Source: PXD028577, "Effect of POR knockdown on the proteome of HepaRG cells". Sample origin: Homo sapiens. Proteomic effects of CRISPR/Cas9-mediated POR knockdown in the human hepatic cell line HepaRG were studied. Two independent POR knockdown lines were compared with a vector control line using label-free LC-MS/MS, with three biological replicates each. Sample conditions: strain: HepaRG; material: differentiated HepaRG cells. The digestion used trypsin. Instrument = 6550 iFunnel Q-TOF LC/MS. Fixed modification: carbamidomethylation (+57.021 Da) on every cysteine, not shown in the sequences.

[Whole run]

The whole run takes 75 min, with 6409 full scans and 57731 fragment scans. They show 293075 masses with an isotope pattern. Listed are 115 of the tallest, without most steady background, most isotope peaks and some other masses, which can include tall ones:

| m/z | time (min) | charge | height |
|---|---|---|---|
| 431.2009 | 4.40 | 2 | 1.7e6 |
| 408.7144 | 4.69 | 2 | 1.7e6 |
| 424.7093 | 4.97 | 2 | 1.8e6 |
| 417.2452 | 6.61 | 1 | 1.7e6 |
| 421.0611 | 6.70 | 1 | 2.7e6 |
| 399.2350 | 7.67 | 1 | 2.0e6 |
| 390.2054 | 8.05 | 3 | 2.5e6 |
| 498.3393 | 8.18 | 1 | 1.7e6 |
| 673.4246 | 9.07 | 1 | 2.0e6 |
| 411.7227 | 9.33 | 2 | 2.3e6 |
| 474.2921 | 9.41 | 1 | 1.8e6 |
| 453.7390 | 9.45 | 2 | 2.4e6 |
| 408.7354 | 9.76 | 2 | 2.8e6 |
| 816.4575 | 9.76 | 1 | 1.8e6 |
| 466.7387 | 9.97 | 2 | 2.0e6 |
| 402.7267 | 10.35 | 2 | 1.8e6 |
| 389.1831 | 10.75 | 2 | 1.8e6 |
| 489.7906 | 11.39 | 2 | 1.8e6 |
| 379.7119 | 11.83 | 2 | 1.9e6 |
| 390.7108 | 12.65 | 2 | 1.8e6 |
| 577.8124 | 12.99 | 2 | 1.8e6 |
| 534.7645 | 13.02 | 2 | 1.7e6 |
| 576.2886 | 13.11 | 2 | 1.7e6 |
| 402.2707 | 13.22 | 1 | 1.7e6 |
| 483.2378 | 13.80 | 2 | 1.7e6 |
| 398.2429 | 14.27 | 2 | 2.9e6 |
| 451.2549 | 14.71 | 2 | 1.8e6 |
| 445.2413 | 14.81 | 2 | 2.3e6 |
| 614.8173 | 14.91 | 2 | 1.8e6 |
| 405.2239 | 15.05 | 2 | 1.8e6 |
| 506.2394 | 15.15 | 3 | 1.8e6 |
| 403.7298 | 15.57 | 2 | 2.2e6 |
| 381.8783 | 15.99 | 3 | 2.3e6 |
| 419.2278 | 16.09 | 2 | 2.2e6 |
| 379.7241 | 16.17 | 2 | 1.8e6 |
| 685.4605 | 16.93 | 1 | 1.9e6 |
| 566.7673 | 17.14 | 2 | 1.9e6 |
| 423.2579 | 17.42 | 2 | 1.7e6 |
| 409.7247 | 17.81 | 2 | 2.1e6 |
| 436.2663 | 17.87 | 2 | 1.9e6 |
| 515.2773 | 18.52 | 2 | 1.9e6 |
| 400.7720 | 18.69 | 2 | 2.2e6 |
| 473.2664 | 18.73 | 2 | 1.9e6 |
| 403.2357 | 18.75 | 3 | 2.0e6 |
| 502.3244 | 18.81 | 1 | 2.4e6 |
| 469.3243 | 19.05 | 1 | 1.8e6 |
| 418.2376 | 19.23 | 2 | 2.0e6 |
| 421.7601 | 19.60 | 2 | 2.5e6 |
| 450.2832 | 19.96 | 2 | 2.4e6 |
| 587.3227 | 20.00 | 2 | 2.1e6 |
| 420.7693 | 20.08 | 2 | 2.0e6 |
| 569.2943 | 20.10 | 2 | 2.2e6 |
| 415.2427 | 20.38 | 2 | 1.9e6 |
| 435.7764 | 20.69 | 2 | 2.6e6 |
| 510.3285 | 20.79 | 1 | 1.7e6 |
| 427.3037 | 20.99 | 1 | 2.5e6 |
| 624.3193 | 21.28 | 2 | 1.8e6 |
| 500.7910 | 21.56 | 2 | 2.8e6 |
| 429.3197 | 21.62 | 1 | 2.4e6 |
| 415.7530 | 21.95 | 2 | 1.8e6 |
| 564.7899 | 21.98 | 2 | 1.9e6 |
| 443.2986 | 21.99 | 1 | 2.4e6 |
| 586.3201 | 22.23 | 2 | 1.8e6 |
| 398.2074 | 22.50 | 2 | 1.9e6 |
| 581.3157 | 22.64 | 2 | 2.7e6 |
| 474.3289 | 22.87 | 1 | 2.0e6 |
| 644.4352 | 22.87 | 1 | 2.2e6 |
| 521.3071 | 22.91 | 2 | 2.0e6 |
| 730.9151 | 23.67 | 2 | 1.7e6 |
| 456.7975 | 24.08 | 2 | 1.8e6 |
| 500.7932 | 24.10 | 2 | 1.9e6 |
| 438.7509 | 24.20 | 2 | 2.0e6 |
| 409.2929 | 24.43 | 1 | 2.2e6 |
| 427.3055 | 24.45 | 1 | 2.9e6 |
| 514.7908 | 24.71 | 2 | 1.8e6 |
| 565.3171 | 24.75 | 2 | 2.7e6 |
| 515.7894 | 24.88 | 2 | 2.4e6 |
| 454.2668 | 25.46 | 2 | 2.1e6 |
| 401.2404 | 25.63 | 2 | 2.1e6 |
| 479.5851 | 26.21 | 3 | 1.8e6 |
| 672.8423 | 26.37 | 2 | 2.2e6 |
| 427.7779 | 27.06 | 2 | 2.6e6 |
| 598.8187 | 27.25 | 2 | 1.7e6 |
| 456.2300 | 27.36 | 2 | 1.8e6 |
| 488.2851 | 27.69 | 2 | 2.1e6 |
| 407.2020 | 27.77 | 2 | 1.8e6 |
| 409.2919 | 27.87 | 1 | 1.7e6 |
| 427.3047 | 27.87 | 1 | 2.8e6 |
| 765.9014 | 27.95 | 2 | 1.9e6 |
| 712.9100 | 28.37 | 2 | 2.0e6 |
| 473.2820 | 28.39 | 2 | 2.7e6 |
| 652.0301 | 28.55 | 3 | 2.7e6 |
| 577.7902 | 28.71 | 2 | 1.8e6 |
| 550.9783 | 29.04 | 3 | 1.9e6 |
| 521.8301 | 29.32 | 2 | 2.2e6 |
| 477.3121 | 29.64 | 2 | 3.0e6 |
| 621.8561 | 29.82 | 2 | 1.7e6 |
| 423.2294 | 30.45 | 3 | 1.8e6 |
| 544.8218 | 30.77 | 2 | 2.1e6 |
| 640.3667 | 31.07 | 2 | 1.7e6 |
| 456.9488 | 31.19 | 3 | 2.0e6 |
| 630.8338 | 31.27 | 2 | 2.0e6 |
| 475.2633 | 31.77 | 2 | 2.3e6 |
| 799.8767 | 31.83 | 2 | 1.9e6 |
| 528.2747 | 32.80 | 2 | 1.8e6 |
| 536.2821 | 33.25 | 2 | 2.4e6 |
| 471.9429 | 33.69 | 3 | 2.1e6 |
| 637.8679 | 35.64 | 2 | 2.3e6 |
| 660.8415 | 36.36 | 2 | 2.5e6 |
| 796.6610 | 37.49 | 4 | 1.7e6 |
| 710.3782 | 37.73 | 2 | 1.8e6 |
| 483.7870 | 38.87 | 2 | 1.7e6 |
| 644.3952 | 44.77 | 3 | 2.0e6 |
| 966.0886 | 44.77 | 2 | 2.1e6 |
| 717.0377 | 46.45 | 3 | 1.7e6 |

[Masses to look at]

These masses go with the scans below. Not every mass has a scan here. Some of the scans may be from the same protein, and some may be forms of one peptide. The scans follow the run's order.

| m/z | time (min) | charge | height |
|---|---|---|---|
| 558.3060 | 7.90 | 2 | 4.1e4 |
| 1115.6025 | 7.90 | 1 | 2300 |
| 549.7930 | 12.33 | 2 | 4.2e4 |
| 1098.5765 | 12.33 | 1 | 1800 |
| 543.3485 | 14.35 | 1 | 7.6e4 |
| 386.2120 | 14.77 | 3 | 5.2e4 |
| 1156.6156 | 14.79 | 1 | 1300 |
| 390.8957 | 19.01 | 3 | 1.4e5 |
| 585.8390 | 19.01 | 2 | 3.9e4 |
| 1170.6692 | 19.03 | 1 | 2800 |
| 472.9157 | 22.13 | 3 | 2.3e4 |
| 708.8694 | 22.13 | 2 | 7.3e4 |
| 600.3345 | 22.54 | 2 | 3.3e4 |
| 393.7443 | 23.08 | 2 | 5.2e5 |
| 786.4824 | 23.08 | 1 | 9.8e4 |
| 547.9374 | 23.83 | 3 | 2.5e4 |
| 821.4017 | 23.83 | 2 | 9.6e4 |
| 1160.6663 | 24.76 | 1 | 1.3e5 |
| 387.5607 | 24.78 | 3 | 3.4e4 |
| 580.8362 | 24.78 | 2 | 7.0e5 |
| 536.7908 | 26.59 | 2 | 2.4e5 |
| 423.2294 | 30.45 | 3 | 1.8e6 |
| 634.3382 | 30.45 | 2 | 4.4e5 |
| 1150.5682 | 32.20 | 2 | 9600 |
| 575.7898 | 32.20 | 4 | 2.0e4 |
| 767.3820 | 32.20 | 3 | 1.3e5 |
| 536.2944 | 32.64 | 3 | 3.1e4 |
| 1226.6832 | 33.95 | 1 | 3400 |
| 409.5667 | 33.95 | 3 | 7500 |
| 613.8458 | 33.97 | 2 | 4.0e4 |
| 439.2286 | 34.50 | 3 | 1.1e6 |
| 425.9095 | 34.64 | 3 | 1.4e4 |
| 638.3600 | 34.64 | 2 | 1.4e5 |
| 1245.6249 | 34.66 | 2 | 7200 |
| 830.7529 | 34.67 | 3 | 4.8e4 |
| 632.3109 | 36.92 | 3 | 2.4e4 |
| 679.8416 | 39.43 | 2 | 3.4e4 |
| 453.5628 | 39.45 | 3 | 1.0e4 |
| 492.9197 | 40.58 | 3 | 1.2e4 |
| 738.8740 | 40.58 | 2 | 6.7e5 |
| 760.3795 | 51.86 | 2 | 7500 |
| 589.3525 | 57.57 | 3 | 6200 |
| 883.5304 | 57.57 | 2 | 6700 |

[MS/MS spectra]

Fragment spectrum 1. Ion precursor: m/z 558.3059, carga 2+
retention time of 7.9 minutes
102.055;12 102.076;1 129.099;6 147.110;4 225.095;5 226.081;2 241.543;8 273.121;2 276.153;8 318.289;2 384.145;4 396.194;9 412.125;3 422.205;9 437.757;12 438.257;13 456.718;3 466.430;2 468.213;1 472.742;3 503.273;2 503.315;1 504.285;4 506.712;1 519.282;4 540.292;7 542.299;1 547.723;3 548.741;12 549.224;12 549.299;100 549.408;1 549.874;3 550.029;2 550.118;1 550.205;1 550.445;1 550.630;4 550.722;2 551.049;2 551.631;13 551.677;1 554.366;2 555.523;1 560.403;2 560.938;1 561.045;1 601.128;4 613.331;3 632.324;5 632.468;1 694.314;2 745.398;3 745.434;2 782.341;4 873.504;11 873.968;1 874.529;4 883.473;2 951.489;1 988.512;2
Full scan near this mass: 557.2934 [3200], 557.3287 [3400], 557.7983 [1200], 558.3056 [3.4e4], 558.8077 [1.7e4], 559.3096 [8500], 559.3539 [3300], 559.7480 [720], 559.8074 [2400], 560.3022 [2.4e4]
Matches: {"QNKLEQVEK": 0.99}
Source protein: ATP synthase peripheral stalk subunit OSCP, mitochondrial (ATP5PO, P48047)
Annotated peaks: prec-H2O++ 549.299, imm E 102.055, y7 873.504, y2 276.153, b2-H2O 225.095, y5 632.324, y1 147.110, y6 745.398, b5 613.331, y4 503.273, b2-NH3 226.081, b8-H2O 951.489

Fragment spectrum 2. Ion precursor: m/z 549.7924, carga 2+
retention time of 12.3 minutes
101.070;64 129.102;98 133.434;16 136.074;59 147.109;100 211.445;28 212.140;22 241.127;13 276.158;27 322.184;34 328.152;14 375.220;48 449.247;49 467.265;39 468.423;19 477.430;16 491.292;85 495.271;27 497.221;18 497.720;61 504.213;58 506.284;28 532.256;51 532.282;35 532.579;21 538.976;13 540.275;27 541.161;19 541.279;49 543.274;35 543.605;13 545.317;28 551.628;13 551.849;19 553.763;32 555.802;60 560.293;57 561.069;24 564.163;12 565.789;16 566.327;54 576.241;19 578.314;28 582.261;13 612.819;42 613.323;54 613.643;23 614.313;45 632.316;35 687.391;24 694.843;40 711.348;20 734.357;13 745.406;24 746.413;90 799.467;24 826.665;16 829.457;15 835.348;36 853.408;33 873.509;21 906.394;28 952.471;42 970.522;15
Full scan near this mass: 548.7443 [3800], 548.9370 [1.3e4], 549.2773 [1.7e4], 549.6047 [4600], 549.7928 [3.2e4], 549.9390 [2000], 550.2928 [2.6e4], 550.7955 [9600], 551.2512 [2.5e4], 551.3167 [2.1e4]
Relative to scan 1, this peptide measures about 17.03 Da lighter. The peaks in common include that scan's y2, y5, y6 and y7.
Matches: {"[Gln->pyro-Glu]-QNKLEQVEK": 0.99}
Source protein: ATP synthase peripheral stalk subunit OSCP, mitochondrial (ATP5PO, P48047)
Annotated peaks: y1-H2O 129.102, imm Q 101.070, prec-NH3++ 541.279, b4-H2O 449.247, y3 375.220, y5-H2O 614.313, b8 952.471, b4 467.265, y5 632.316, y2 276.158, y6 745.406, y7 873.509, y8-NH3 970.522

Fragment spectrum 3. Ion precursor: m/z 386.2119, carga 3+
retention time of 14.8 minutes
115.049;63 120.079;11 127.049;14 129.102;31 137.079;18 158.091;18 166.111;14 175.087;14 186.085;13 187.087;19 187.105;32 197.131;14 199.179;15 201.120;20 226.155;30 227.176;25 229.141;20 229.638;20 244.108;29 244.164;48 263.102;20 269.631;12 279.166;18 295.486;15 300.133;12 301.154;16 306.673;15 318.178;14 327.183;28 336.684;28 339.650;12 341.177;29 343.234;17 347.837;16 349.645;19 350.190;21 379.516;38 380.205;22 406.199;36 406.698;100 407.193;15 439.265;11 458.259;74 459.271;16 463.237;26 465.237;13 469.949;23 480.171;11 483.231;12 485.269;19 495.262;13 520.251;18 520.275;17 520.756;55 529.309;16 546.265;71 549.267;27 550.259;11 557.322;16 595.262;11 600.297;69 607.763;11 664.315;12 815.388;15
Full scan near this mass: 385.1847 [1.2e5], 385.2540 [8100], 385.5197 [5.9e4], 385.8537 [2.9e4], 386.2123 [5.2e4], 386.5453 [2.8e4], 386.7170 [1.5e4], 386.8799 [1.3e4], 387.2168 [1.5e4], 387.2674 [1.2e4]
Matches: {"AKGEVDVDVPK": 0.99}
Source protein: Neuroblast differentiation-associated protein AHNAK (AHNAK, Q09666)
Annotated peaks: y4 458.259, b6 600.297, y2 244.164, y1-H2O 129.102, y2-H2O 226.155, b7-H2O++ 341.177, y6++ 336.684, prec-H2O+++ 380.205, b7++ 350.190, y4++ 229.638, b5 485.269, y5++ 279.166, y3 343.234, y5 557.322, b3-H2O++ 120.079

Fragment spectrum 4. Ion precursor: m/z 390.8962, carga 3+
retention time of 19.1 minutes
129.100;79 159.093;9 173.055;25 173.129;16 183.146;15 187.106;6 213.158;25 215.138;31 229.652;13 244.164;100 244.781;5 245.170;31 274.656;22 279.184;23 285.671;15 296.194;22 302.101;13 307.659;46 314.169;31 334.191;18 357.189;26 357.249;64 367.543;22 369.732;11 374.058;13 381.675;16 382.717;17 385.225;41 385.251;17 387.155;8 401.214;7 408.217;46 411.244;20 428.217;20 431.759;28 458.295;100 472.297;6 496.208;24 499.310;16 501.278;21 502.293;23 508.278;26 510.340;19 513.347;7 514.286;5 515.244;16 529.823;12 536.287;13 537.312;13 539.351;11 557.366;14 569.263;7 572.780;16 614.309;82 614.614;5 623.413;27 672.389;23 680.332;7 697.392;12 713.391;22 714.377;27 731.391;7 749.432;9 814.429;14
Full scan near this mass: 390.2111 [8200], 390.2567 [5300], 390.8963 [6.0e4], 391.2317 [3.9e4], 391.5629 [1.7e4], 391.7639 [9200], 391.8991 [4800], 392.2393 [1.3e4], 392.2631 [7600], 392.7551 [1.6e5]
Matches: {"VKGDVDVTLPK": 0.99}
Source protein: Neuroblast differentiation-associated protein AHNAK (AHNAK, Q09666)
Annotated peaks: y2 244.164, y4 458.295, b6 614.309, y1-H2O 129.100, y3 357.249, b6++ 307.659, prec-NH3+++ 385.225, y2 M+1 245.170, internal VDV 314.169, b7++ 357.189, y5++ 279.184, y6 672.389, b7 713.391, b8 814.429, y5 557.366, y4++ 229.652, y5-H2O 539.351

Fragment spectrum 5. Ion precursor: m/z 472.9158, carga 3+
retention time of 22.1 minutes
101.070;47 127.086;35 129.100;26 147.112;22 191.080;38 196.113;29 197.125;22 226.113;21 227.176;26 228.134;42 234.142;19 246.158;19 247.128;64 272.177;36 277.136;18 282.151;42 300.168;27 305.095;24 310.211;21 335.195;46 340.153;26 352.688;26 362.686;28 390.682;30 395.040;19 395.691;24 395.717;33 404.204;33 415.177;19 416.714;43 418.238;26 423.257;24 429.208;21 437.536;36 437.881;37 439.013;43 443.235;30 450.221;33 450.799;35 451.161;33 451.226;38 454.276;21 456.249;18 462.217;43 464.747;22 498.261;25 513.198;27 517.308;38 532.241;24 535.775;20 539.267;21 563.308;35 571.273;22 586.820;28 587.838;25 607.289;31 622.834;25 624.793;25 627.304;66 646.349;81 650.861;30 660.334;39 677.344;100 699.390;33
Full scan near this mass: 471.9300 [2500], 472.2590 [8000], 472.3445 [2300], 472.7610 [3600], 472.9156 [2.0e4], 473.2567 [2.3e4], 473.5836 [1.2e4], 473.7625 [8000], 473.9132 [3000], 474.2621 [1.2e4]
Matches: {"GPQVSSALNLDTSK": 0.99}
Source protein: Neuroblast differentiation-associated protein AHNAK (AHNAK, Q09666)
Annotated peaks: y6 677.344, b7 627.304, imm Q 101.070, y3 335.195, y5++ 282.151, b5-H2O 451.226, y5 563.308, a2 127.086, y7++ 395.717, y4 450.221, y12-H2O++ 622.834, y1 147.112, y2 234.142
Likely interfering peptide: LWEVATAR (2+), giving b2 300.168, y4 418.238, b3 429.208, y5 517.308, y6 646.349

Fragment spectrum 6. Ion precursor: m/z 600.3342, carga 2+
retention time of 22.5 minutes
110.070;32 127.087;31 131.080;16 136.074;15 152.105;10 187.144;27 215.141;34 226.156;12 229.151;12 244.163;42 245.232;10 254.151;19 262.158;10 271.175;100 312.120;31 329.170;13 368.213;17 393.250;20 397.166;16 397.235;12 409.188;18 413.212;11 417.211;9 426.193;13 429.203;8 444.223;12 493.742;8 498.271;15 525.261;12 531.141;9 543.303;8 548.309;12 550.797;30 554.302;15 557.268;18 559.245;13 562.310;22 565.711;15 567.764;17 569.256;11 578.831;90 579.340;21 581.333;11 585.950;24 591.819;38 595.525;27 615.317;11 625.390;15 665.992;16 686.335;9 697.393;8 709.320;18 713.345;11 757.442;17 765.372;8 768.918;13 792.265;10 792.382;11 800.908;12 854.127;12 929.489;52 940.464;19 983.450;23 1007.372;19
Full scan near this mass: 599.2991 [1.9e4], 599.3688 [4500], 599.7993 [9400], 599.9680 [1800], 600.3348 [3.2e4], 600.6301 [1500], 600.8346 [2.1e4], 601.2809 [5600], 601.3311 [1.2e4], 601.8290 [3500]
Matches: {"VK[Carbamyl]GDVDVSLPK": 0.40}
Source protein: Neuroblast differentiation-associated protein AHNAK (AHNAK, Q09666), if the peptide is right
Annotated peaks: b2 271.175, y9 929.489, y2 244.163, prec-NH3++ 591.819, y10++ 550.797, b2-NH3 254.151, y7 757.442, b4-NH3 426.193, y2-H2O 226.156, b5-NH3 525.261

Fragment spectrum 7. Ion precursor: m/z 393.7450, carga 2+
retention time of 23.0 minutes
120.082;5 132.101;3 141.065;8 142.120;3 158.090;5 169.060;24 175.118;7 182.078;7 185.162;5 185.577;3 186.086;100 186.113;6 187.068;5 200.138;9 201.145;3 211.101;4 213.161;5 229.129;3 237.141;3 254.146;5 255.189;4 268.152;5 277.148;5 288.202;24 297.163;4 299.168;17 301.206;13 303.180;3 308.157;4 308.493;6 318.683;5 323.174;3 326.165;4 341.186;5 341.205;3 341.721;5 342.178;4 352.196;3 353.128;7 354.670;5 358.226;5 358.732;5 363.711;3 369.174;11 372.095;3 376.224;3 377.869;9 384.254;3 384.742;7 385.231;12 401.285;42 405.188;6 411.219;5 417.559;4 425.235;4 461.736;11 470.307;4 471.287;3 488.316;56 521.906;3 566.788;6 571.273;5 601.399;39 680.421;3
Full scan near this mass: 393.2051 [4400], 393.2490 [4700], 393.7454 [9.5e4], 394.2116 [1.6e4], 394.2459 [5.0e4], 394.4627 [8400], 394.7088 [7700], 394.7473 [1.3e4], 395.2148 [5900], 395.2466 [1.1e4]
Matches: {"ANLSLLR": 0.90}
Source protein: Splicing factor, proline- and glutamine-rich (SFPQ, P23246)
Annotated peaks: b2 186.086, y4 488.316, y3 401.285, y5 601.399, y2 288.202, b2-NH3 169.060, b3 299.168, y5++ 301.206, prec-NH3++ 385.231, b4-NH3 369.174, y1 175.118, prec-H2O++ 384.742, a2 158.090, y6++ 358.226, y4-H2O 470.307, y4-NH3 471.287, y3-NH3 384.254

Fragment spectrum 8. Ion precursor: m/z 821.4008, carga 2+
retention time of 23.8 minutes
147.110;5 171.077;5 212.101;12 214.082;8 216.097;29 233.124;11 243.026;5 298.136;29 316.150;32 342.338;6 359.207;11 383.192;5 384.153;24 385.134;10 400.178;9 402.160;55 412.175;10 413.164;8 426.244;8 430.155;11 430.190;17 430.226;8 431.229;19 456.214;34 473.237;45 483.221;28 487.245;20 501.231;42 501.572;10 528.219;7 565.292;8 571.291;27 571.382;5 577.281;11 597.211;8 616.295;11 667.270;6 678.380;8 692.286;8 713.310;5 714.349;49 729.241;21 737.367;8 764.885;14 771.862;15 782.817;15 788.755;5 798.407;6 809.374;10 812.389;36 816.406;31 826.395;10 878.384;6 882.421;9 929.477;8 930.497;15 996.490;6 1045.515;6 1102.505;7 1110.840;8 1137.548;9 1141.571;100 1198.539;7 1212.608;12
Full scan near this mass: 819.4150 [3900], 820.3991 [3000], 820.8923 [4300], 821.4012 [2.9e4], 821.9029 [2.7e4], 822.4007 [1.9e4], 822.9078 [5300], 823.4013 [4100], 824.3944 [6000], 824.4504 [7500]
Matches: {"VDTNAPDLSLEGPEGK": 0.99}
Source protein: Neuroblast differentiation-associated protein AHNAK (AHNAK, Q09666)
Annotated peaks: y11 1141.571, internal DTNA 402.160, y14++ 714.349, a5 473.237, b5 501.231, prec-H2O++ 812.389, b3 316.150, y8 816.406, b3-H2O 298.136, internal TN 216.097, b5-H2O 483.221, y11++ 571.291, y5 487.245, b4 430.190, y15++ 771.862, y12 1212.608, y6 616.295, b4-H2O 412.175, b8-NH3 809.374, b8 826.395, b11-H2O 1137.548, y4 430.226, y9 929.477, b4-NH3 413.164, y8-H2O 798.407, b7 713.310, y1 147.110

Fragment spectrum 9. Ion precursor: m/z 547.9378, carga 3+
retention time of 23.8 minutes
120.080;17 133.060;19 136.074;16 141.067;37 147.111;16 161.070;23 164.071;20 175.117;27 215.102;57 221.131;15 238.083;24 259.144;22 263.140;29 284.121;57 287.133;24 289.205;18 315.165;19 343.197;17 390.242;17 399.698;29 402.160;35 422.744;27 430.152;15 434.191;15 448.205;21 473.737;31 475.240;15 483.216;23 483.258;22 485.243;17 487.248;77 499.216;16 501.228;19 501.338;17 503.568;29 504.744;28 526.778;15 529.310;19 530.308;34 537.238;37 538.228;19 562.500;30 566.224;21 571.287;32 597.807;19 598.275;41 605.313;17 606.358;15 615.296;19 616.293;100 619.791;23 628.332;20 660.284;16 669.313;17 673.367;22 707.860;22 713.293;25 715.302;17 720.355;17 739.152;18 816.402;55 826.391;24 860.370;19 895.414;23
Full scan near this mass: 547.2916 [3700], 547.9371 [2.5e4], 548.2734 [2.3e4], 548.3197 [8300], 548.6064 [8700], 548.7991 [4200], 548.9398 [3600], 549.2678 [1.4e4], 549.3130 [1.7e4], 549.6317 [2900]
The same neutral mass as scan 8, in a different charge state and at about the same time. Shared peaks include that scan's b5, b7, b8, y1, y5, y6, y8 and y11++.
Matches: {"VDTNAPDLSLEGPEGK": 0.90}
Source protein: Neuroblast differentiation-associated protein AHNAK (AHNAK, Q09666)
Annotated peaks: y6 616.293, y5 487.248, internal APD 284.121, b2 215.102, y8 816.402, b6 598.275, internal DTNA 402.160, y11++ 571.287, y8-H2O++ 399.698, b7 713.293, internal TNA 287.133, b8 826.391, b9-H2O 895.414, b5-H2O 483.216, b5 501.228, y12-H2O++ 597.807, y3-H2O 315.165, y1 147.111

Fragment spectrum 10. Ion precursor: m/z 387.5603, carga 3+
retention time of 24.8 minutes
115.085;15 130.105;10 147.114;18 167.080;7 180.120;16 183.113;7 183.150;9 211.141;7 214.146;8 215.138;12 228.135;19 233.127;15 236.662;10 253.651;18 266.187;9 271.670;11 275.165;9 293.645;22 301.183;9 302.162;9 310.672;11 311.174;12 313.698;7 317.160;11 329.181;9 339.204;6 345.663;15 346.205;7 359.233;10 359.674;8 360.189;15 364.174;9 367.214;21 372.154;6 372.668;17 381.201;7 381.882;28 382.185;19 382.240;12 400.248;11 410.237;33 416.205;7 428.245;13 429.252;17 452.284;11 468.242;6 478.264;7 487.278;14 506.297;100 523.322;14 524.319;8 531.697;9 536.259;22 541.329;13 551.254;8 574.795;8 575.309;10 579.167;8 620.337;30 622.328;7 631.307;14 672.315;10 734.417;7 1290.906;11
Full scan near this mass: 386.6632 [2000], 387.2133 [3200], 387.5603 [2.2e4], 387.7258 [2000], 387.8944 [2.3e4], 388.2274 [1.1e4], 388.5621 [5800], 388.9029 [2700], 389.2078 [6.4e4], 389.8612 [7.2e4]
Matches: {"VAASVLNPYVK": 0.99}
Source protein: ATP synthase peripheral stalk subunit OSCP, mitochondrial (ATP5PO, P48047)
Annotated peaks: y4 506.297, b5-H2O 410.237, y5 620.337, prec-NH3+++ 381.882, y6++ 367.214, internal LN 228.135, y1 147.114, y4++ 253.651, internal PYV 360.189, b6-H2O 523.322, b6 541.329, b5 428.245, b4-H2O 311.174, y5++ 310.672, y5-NH3++ 302.162, b4 329.181, a4 301.183, b8-H2O 734.417

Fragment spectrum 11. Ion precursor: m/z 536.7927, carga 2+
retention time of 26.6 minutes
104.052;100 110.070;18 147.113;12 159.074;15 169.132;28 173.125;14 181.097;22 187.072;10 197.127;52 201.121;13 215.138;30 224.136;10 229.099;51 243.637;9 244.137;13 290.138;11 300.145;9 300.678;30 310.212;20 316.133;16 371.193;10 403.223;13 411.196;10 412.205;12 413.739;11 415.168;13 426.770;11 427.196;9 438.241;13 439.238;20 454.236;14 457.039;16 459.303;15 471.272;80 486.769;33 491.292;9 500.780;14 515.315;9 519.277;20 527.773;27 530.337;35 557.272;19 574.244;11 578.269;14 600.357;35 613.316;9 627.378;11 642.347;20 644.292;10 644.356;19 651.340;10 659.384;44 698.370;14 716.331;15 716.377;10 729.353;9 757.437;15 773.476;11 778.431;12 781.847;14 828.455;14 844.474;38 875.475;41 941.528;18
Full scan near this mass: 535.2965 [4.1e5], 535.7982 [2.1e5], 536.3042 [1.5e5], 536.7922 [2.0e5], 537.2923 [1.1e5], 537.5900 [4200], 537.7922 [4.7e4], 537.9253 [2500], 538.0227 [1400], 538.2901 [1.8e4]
Matches: {"MPSLEISAPK": 0.90}
Source protein: Neuroblast differentiation-associated protein AHNAK (AHNAK, Q09666)
Annotated peaks: imm M 104.052, y9++ 471.272, b2 229.099, y8 844.474, prec-H2O++ 527.773, y6 644.356, y9 941.528, b3 316.133, y7 757.437, y1 147.113, y8-H2O++ 413.739, y5 515.315

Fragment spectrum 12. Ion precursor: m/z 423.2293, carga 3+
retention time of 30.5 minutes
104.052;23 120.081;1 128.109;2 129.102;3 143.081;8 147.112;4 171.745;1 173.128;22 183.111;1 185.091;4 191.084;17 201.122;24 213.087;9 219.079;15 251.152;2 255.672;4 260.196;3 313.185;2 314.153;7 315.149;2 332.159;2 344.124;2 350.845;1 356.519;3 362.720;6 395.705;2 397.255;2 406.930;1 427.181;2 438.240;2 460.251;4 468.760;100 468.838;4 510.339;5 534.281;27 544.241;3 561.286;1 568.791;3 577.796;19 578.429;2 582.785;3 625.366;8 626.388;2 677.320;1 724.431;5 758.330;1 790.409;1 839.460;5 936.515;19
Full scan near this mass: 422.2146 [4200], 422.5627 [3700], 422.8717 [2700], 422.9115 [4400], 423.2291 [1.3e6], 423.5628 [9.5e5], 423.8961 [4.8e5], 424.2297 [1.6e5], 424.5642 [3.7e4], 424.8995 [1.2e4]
Matches: {"ISMPDVDLHLK": 0.99}
Source protein: Neuroblast differentiation-associated protein AHNAK (AHNAK, Q09666)
Annotated peaks: y8++ 468.760, y9++ 534.281, b2 201.122, imm M 104.052, a2 173.128, y10++ 577.796, y8 936.515, internal SM-CO 191.084, internal SM 219.079, internal PD 213.087, y5 625.366, b3-H2O 314.153, y6++ 362.720, y4 510.339, y6 724.431, y7 839.460, internal PD-CO 185.091, y1 147.112, y8-NH3++ 460.251, y4++ 255.672, b5 544.241, y10-H2O++ 568.791, y2 260.196, y1-H2O 129.102, internal MPD 344.124, y3 397.255, y5++ 313.185, internal PDVD 427.181, b3 332.159, b10++ 561.286, internal PDVDLH 677.320, b7 758.330, b2-H2O 183.111

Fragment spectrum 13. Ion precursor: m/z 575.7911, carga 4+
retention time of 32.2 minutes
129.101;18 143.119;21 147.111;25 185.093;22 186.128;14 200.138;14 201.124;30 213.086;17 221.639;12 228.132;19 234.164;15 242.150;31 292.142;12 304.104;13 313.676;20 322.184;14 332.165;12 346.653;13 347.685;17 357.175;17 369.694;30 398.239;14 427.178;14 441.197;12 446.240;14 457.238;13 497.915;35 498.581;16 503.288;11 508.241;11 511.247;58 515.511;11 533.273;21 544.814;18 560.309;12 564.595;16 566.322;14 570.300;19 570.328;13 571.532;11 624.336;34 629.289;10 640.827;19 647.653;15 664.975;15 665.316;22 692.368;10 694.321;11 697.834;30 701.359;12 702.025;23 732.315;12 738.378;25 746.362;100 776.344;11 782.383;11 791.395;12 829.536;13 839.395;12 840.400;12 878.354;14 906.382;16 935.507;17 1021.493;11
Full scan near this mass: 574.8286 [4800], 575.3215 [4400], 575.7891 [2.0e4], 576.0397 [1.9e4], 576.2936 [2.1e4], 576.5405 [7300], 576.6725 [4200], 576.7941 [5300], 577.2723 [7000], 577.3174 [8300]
Matches: {"APEVNLNAPDVDVHGPDWNLK": 0.90}
Source protein: Neuroblast differentiation-associated protein AHNAK (AHNAK, Q09666)
Annotated peaks: y13++ 746.362, b5 511.247, y13+++ 497.915, b6 624.336, y12++ 697.834, b7 738.378, y1 147.111, y9++ 533.273, y1-H2O 129.101, internal PDVD 427.178, y4 560.309, b8-H2O 791.395, prec-NH3++++ 571.532, b10 1021.493

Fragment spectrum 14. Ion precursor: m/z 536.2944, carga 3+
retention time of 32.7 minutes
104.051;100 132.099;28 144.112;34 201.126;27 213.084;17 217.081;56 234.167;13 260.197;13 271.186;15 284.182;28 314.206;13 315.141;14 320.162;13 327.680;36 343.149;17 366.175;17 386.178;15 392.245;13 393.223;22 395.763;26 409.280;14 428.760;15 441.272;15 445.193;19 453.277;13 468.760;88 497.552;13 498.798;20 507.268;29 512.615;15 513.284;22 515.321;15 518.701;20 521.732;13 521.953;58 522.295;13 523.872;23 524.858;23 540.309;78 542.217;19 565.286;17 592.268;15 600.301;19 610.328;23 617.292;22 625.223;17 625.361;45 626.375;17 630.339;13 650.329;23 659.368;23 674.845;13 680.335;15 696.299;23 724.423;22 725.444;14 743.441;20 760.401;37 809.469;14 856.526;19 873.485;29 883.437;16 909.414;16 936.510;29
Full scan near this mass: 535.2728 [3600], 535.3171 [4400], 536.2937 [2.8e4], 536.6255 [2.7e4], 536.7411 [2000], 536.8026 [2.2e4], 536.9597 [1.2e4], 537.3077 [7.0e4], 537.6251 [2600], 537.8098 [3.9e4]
Matches: {"[Carbamyl]-APKISMPDVDLHLK": 0.35}
Source protein: Neuroblast differentiation-associated protein AHNAK (AHNAK, Q09666), if the peptide is right
Annotated peaks: imm M 104.051, y8++ 468.760, b5 540.309, y5 625.361, y8 936.510, y6 724.423, internal DLH 366.175, b8 883.437, b4 453.277, y2 260.197, b5-H2O 522.295

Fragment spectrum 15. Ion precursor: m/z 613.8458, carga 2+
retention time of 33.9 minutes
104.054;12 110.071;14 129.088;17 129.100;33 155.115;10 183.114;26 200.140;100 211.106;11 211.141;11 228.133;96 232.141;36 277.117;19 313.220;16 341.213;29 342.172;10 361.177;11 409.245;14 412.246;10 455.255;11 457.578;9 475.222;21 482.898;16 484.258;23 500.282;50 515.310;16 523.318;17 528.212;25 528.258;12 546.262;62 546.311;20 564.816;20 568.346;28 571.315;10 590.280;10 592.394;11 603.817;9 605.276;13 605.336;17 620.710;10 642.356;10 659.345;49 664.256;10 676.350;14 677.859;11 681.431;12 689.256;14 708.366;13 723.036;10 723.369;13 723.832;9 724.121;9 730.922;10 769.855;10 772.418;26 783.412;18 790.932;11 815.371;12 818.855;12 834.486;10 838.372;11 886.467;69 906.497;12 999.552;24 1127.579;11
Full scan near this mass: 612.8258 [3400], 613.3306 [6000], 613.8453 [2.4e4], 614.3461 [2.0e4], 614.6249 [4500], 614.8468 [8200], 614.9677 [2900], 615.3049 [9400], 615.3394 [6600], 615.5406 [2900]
Matches: {"NLINLLAENGR": 0.98}
Source protein: ATP synthase peripheral stalk subunit OSCP, mitochondrial (ATP5PO, P48047)
Annotated peaks: a2 200.140, b2 228.133, y8 886.467, y5 546.262, y9++ 500.282, y6 659.345, y2 232.141, b3 341.213, b5 568.346, y7 772.418, y9 999.552, y4 475.222, prec-NH3++ 605.336, a3 313.220, y5-H2O 528.258, b6 681.431, b2-NH3 211.106, b4 455.255

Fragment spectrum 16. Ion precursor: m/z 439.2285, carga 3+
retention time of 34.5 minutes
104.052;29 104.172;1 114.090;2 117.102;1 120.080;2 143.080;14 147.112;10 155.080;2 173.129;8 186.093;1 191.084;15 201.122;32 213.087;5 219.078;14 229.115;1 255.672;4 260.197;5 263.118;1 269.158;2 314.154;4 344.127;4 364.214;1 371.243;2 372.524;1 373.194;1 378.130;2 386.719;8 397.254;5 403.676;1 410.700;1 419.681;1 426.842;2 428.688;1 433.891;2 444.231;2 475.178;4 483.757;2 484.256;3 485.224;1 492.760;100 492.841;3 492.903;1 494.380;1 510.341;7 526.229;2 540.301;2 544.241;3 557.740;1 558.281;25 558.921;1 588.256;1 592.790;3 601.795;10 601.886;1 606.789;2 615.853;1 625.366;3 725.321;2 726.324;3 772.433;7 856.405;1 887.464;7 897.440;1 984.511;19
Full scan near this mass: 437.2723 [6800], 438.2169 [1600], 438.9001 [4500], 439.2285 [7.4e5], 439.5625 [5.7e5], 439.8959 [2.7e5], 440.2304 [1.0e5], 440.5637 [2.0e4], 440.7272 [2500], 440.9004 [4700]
Matches: {"ISMPDFDLHLK": 0.99}
Source protein: Neuroblast differentiation-associated protein AHNAK (AHNAK, Q09666)
Annotated peaks: y8++ 492.760, b2 201.122, imm M 104.052, y9++ 558.281, y8 984.511, internal SM-CO 191.084, internal SM 219.078, y10++ 601.795, y1 147.112, y6++ 386.719, a2 173.129, y7 887.464, y4 510.341, y6 772.433, internal PD 213.087, y3 397.254, y2 260.197, internal MPD 344.127, b3-H2O 314.154, internal PDFD 475.178, y4++ 255.672, y5 625.366, b5 544.241, y10-H2O++ 592.790, y7++ 444.231, internal DFD 378.130, imm F 120.080, y8-H2O++ 483.757, b5-H2O 526.229, internal PDFDLH 725.321, y9+++ 372.524

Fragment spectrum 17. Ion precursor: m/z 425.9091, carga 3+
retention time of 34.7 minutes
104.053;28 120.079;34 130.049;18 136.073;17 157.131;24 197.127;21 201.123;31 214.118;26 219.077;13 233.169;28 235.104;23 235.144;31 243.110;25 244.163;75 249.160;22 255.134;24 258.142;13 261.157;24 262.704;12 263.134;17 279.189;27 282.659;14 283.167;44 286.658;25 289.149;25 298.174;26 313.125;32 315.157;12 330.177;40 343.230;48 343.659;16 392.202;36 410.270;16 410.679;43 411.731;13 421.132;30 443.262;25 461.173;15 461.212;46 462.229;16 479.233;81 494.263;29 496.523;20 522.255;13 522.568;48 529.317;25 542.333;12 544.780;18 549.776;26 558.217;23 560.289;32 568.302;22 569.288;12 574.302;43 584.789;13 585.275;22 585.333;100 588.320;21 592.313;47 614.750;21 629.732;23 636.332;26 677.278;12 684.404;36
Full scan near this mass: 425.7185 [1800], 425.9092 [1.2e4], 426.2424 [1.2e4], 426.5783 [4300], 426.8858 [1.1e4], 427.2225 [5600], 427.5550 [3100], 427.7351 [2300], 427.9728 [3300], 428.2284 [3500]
Matches: {"FLMSLVNQVPK": 0.99}
Source protein: Eukaryotic translation initiation factor 3 subunit F (EIF3F, O00303)
Annotated peaks: y5 585.333, b4 479.233, y2 244.163, y3 343.230, b5 592.313, b5-H2O 574.302, b3 392.202, y6 684.404, imm F 120.079, imm M 104.053, a2 233.169, b2 261.157, y5-NH3 568.302

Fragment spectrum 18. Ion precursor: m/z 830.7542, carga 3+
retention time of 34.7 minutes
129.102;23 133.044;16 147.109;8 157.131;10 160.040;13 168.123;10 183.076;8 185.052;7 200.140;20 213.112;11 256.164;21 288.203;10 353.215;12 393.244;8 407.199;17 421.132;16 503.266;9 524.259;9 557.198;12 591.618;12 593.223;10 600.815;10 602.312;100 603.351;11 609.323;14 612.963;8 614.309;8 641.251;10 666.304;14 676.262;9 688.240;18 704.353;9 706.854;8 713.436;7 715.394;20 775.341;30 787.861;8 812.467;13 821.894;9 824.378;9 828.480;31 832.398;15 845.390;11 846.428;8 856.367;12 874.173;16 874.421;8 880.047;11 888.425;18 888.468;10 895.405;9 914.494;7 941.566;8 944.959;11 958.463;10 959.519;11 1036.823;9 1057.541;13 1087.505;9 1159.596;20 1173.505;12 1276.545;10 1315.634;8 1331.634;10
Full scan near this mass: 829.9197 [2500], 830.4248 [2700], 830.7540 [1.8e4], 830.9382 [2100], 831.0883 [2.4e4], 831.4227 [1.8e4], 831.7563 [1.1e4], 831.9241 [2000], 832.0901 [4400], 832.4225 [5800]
Matches: {"AKPYEGSILEADCDILIPAASEK": 0.90}
Source protein: Glutamate dehydrogenase 1, mitochondrial (GLUD1, P00367)
Annotated peaks: y6 602.312, y8 828.480, b14++ 775.341, y1-H2O 129.102, b2 200.140, y7 715.394, b11 1159.596, b16++ 888.425, imm C(cam) 133.044, internal IPAA 353.215, b9 959.519, b17++ 944.959, y12 1331.634, b8 846.428, y9 941.566

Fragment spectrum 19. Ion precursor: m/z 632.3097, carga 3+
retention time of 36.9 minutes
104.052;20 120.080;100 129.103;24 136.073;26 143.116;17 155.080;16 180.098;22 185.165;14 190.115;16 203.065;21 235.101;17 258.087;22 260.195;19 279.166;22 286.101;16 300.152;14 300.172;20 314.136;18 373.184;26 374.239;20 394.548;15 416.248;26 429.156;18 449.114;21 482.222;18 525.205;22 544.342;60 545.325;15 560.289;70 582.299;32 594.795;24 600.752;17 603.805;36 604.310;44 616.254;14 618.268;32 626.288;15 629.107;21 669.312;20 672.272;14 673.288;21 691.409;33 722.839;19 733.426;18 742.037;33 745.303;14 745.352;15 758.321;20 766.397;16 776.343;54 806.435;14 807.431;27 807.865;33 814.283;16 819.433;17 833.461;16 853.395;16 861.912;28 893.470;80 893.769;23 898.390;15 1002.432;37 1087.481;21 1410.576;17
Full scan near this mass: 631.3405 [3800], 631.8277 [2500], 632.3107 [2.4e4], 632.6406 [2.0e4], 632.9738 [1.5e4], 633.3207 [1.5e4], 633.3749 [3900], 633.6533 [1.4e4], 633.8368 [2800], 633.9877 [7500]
Matches: {"GPAFNMASPESDFGINLK": 0.90}
Source protein: Neuroblast differentiation-associated protein AHNAK (AHNAK, Q09666)
Annotated peaks: imm F 120.080, y8 893.470, y10++ 560.289, y5 544.342, b8 776.343, y11++ M+1 604.310, b10 1002.432, y11++ 603.805, y6 691.409, b6 618.268, y16-H2O++ 861.912, b4 373.184, y11-H2O++ 594.795, y1-H2O 129.103, internal SD 203.065, b8-H2O 758.321, y3 374.239, imm M 104.052, y2 260.195, internal SPE 314.136, b2 155.080, y7 806.435, b7-NH3 672.272

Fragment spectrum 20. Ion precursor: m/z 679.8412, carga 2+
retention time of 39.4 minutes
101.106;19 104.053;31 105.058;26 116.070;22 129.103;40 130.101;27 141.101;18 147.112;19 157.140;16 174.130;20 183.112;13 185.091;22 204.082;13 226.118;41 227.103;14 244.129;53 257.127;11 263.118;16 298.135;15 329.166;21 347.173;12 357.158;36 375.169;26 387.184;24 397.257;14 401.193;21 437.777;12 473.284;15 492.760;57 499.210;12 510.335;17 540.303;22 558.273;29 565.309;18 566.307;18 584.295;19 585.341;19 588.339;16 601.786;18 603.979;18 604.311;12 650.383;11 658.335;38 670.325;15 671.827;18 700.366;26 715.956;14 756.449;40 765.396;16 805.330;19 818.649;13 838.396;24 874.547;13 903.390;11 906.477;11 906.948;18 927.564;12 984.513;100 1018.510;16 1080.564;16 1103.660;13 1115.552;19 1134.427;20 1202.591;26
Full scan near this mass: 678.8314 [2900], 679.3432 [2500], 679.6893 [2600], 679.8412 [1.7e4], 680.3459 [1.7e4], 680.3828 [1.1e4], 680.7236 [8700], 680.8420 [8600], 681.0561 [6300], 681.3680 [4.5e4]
Compared with scan 16, the neutral mass is about 43.00 Da heavier. The peaks in common include scan 16's y1, y3, y4, y8, y8++, y9++ and y10++. Moved by the same mass: that scan's b2 to 244.129.
Matches: {"[Carbamyl]-ISMPDFDLHLK": 0.90}
Source protein: Neuroblast differentiation-associated protein AHNAK (AHNAK, Q09666)
Annotated peaks: y8 984.513, y8++ 492.760, b2 244.129, b2-H2O 226.118, a1 129.103, b3-H2O 357.158, imm M 104.053, y9++ 558.273, y10 1202.591, b3 375.169, y1 147.112, imm K 101.106, y9 1115.552, y10++ 601.786, y4 510.335, y3 397.257, a3 347.173

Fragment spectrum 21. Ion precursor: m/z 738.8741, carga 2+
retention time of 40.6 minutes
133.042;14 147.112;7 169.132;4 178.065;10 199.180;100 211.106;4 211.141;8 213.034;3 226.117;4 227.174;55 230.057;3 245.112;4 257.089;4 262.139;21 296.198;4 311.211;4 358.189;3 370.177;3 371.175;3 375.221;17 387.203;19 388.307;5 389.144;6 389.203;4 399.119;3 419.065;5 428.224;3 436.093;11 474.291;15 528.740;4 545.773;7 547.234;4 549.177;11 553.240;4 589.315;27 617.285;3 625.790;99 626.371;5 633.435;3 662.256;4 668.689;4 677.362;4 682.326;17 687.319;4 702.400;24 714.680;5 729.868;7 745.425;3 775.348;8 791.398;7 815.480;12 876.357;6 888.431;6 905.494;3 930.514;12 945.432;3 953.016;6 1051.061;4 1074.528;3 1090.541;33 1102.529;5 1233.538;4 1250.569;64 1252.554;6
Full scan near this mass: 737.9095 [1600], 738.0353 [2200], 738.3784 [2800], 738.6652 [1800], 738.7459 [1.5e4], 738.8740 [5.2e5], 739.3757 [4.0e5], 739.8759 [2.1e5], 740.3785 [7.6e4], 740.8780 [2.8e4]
Matches: {"LICCDILDVLDK": 0.99}
Source protein: 14-3-3 protein epsilon (YWHAE, P62258)
Annotated peaks: a2 199.180, y10++ 625.790, y10 1250.569, b2 227.174, y9 1090.541, y5 589.315, y6 702.400, y2 262.139, b3 387.203, y3 375.221, y11++ 682.326, y4 474.291, imm C(cam) 133.042, y7 815.480, y8 930.514, internal ICCD 549.177, internal CCD 436.093, b6 775.348, y1 147.112, prec-H2O++ 729.868, y9++ 545.773, b7 888.431, internal CDI 389.144, b9 1102.529, b5 662.256, y10-NH3 1233.538, b4 547.234, y2-NH3 245.112, y10-NH3++ 617.285, a9 1074.528

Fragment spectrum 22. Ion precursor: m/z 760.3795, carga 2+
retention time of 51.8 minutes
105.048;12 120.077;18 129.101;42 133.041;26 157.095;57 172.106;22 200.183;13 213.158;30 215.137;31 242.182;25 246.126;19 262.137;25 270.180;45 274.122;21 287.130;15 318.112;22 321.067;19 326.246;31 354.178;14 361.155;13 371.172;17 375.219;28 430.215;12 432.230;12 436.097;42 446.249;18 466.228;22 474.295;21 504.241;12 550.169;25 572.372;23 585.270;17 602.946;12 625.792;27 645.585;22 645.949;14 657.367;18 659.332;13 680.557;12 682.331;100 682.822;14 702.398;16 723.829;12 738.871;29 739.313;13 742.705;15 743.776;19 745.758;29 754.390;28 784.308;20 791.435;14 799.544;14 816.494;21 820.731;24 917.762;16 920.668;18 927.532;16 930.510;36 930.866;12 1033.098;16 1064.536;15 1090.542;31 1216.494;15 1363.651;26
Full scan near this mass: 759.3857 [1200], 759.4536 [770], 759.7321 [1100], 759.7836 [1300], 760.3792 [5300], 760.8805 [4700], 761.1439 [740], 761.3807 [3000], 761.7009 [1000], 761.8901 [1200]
Compared with scan 21, this peptide measures about 43.01 Da heavier. Shared peaks include that scan's y2, y3, y4, y6, y8, y9, y10++ and y11++. Shifted by that mass: scan 21's b2 to 270.180, b3 to 430.215.
Matches: {"[Carbamyl]-LICCDILDVLDK": 0.90}
Source protein: 14-3-3 protein epsilon (YWHAE, P62258)
Annotated peaks: y11++ 682.331, b1 157.095, b2 270.180, a1 129.101, internal CCD 436.097, y8 930.510, y9 1090.542, y3 375.219, y10++ 625.792, y11 1363.651, imm C(cam) 133.041, y2 262.137, a2 242.182, y4 474.295, y6 702.398, b3 430.215

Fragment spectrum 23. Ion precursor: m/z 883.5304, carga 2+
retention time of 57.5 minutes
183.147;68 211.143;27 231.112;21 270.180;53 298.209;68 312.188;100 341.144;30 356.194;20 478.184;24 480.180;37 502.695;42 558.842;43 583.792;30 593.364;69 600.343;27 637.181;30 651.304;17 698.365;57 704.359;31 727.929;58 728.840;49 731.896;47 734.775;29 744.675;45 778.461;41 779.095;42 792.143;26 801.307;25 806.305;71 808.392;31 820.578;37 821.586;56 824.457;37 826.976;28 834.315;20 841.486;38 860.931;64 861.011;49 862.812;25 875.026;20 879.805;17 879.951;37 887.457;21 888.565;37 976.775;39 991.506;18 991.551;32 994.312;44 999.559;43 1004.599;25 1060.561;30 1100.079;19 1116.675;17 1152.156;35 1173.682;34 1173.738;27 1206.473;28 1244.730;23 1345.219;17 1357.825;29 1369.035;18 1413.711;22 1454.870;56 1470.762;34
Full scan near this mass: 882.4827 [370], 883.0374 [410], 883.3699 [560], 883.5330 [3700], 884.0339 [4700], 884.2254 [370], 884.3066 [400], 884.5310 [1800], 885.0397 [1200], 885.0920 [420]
Matches: {"LPTPIAGLDNIILFLR": 0.99}
Source protein: LIM and calponin homology domains-containing protein 1 (LIMCH1, Q9UPQ0)
Annotated peaks: b3 312.188, b6 593.364, a2 183.147, y13++ 727.929, y13 1454.870, y9++ 558.842, y14++ 778.461, y7 888.565, y10 1173.682, y12 1357.825, y15++ 826.976, b2 211.143, y11 1244.730, prec-NH3++ 875.026, y9 1116.675

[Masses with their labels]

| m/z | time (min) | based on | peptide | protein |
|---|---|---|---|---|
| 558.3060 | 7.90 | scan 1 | QNKLEQVEK | ATP5PO |
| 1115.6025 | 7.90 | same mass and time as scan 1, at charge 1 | QNKLEQVEK | ATP5PO |
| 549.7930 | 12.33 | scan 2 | [Gln->pyro-Glu]-QNKLEQVEK | ATP5PO |
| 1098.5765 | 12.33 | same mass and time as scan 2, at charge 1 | [Gln->pyro-Glu]-QNKLEQVEK | ATP5PO |
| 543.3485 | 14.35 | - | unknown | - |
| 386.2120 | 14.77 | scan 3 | AKGEVDVDVPK | AHNAK |
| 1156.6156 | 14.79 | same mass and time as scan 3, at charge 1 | AKGEVDVDVPK | AHNAK |
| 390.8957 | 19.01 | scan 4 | VKGDVDVTLPK | AHNAK |
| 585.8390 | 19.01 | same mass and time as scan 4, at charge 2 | VKGDVDVTLPK | AHNAK |
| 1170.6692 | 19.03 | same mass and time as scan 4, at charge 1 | VKGDVDVTLPK | AHNAK |
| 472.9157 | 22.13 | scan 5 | GPQVSSALNLDTSK | AHNAK |
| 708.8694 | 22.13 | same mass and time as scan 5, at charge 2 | GPQVSSALNLDTSK | AHNAK |
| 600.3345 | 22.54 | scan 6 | VK[Carbamyl]GDVDVSLPK (only a guess) | AHNAK, if the peptide is right |
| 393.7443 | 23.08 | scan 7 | ANLSLLR | SFPQ |
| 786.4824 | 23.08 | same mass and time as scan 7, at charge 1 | ANLSLLR | SFPQ |
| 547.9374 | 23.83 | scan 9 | VDTNAPDLSLEGPEGK | AHNAK |
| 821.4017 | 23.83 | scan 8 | VDTNAPDLSLEGPEGK | AHNAK |
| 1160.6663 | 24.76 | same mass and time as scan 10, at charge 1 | VAASVLNPYVK | ATP5PO |
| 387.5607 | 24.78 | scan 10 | VAASVLNPYVK | ATP5PO |
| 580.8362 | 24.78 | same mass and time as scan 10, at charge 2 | VAASVLNPYVK | ATP5PO |
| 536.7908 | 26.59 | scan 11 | MPSLEISAPK | AHNAK |
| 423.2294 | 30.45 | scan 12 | ISMPDVDLHLK | AHNAK |
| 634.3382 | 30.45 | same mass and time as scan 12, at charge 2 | ISMPDVDLHLK | AHNAK |
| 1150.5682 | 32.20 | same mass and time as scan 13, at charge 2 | APEVNLNAPDVDVHGPDWNLK | AHNAK |
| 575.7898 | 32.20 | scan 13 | APEVNLNAPDVDVHGPDWNLK | AHNAK |
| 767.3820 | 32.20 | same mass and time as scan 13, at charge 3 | APEVNLNAPDVDVHGPDWNLK | AHNAK |
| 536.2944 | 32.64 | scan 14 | [Carbamyl]-APKISMPDVDLHLK (only a guess) | AHNAK, if the peptide is right |
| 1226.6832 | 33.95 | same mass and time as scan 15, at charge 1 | NLINLLAENGR | ATP5PO |
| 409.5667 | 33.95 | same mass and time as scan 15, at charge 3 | NLINLLAENGR | ATP5PO |
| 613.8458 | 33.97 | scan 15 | NLINLLAENGR | ATP5PO |
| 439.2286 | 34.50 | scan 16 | ISMPDFDLHLK | AHNAK |
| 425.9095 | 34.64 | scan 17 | FLMSLVNQVPK | EIF3F |
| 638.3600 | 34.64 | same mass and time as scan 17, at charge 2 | FLMSLVNQVPK | EIF3F |
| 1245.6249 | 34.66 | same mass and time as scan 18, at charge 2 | AKPYEGSILEADCDILIPAASEK | GLUD1 |
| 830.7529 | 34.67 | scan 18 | AKPYEGSILEADCDILIPAASEK | GLUD1 |
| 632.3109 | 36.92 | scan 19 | GPAFNMASPESDFGINLK | AHNAK |
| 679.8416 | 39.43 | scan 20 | [Carbamyl]-ISMPDFDLHLK | AHNAK |
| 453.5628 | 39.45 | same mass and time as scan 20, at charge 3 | [Carbamyl]-ISMPDFDLHLK | AHNAK |
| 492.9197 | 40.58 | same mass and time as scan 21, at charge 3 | LICCDILDVLDK | YWHAE |
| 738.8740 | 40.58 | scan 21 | LICCDILDVLDK | YWHAE |
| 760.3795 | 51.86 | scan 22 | [Carbamyl]-LICCDILDVLDK | YWHAE |
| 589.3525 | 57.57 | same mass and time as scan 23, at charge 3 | LPTPIAGLDNIILFLR | LIMCH1 |
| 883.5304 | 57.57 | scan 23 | LPTPIAGLDNIILFLR | LIMCH1 |

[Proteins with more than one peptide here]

- Scans 1, 2, 10 and 15: 3 peptides of ATP synthase peripheral stalk subunit OSCP, mitochondrial (ATP5PO, P48047). These scans cover residues 52-60, 74-84 and 107-117 of its 213 residues.
- Scans 3, 4, 5, 8, 9, 11, 12, 13, 16, 19 and 20: 9 peptides of Neuroblast differentiation-associated protein AHNAK (AHNAK, Q09666). These scans cover residues 818-828, 1034-1049, 2400-2410, 2579-2589, 3453-3473, 4735-4745, 4906-4915, 5545-5562 and 5599-5612 of its 5890 residues. Scans 6 and 14 may belong here too.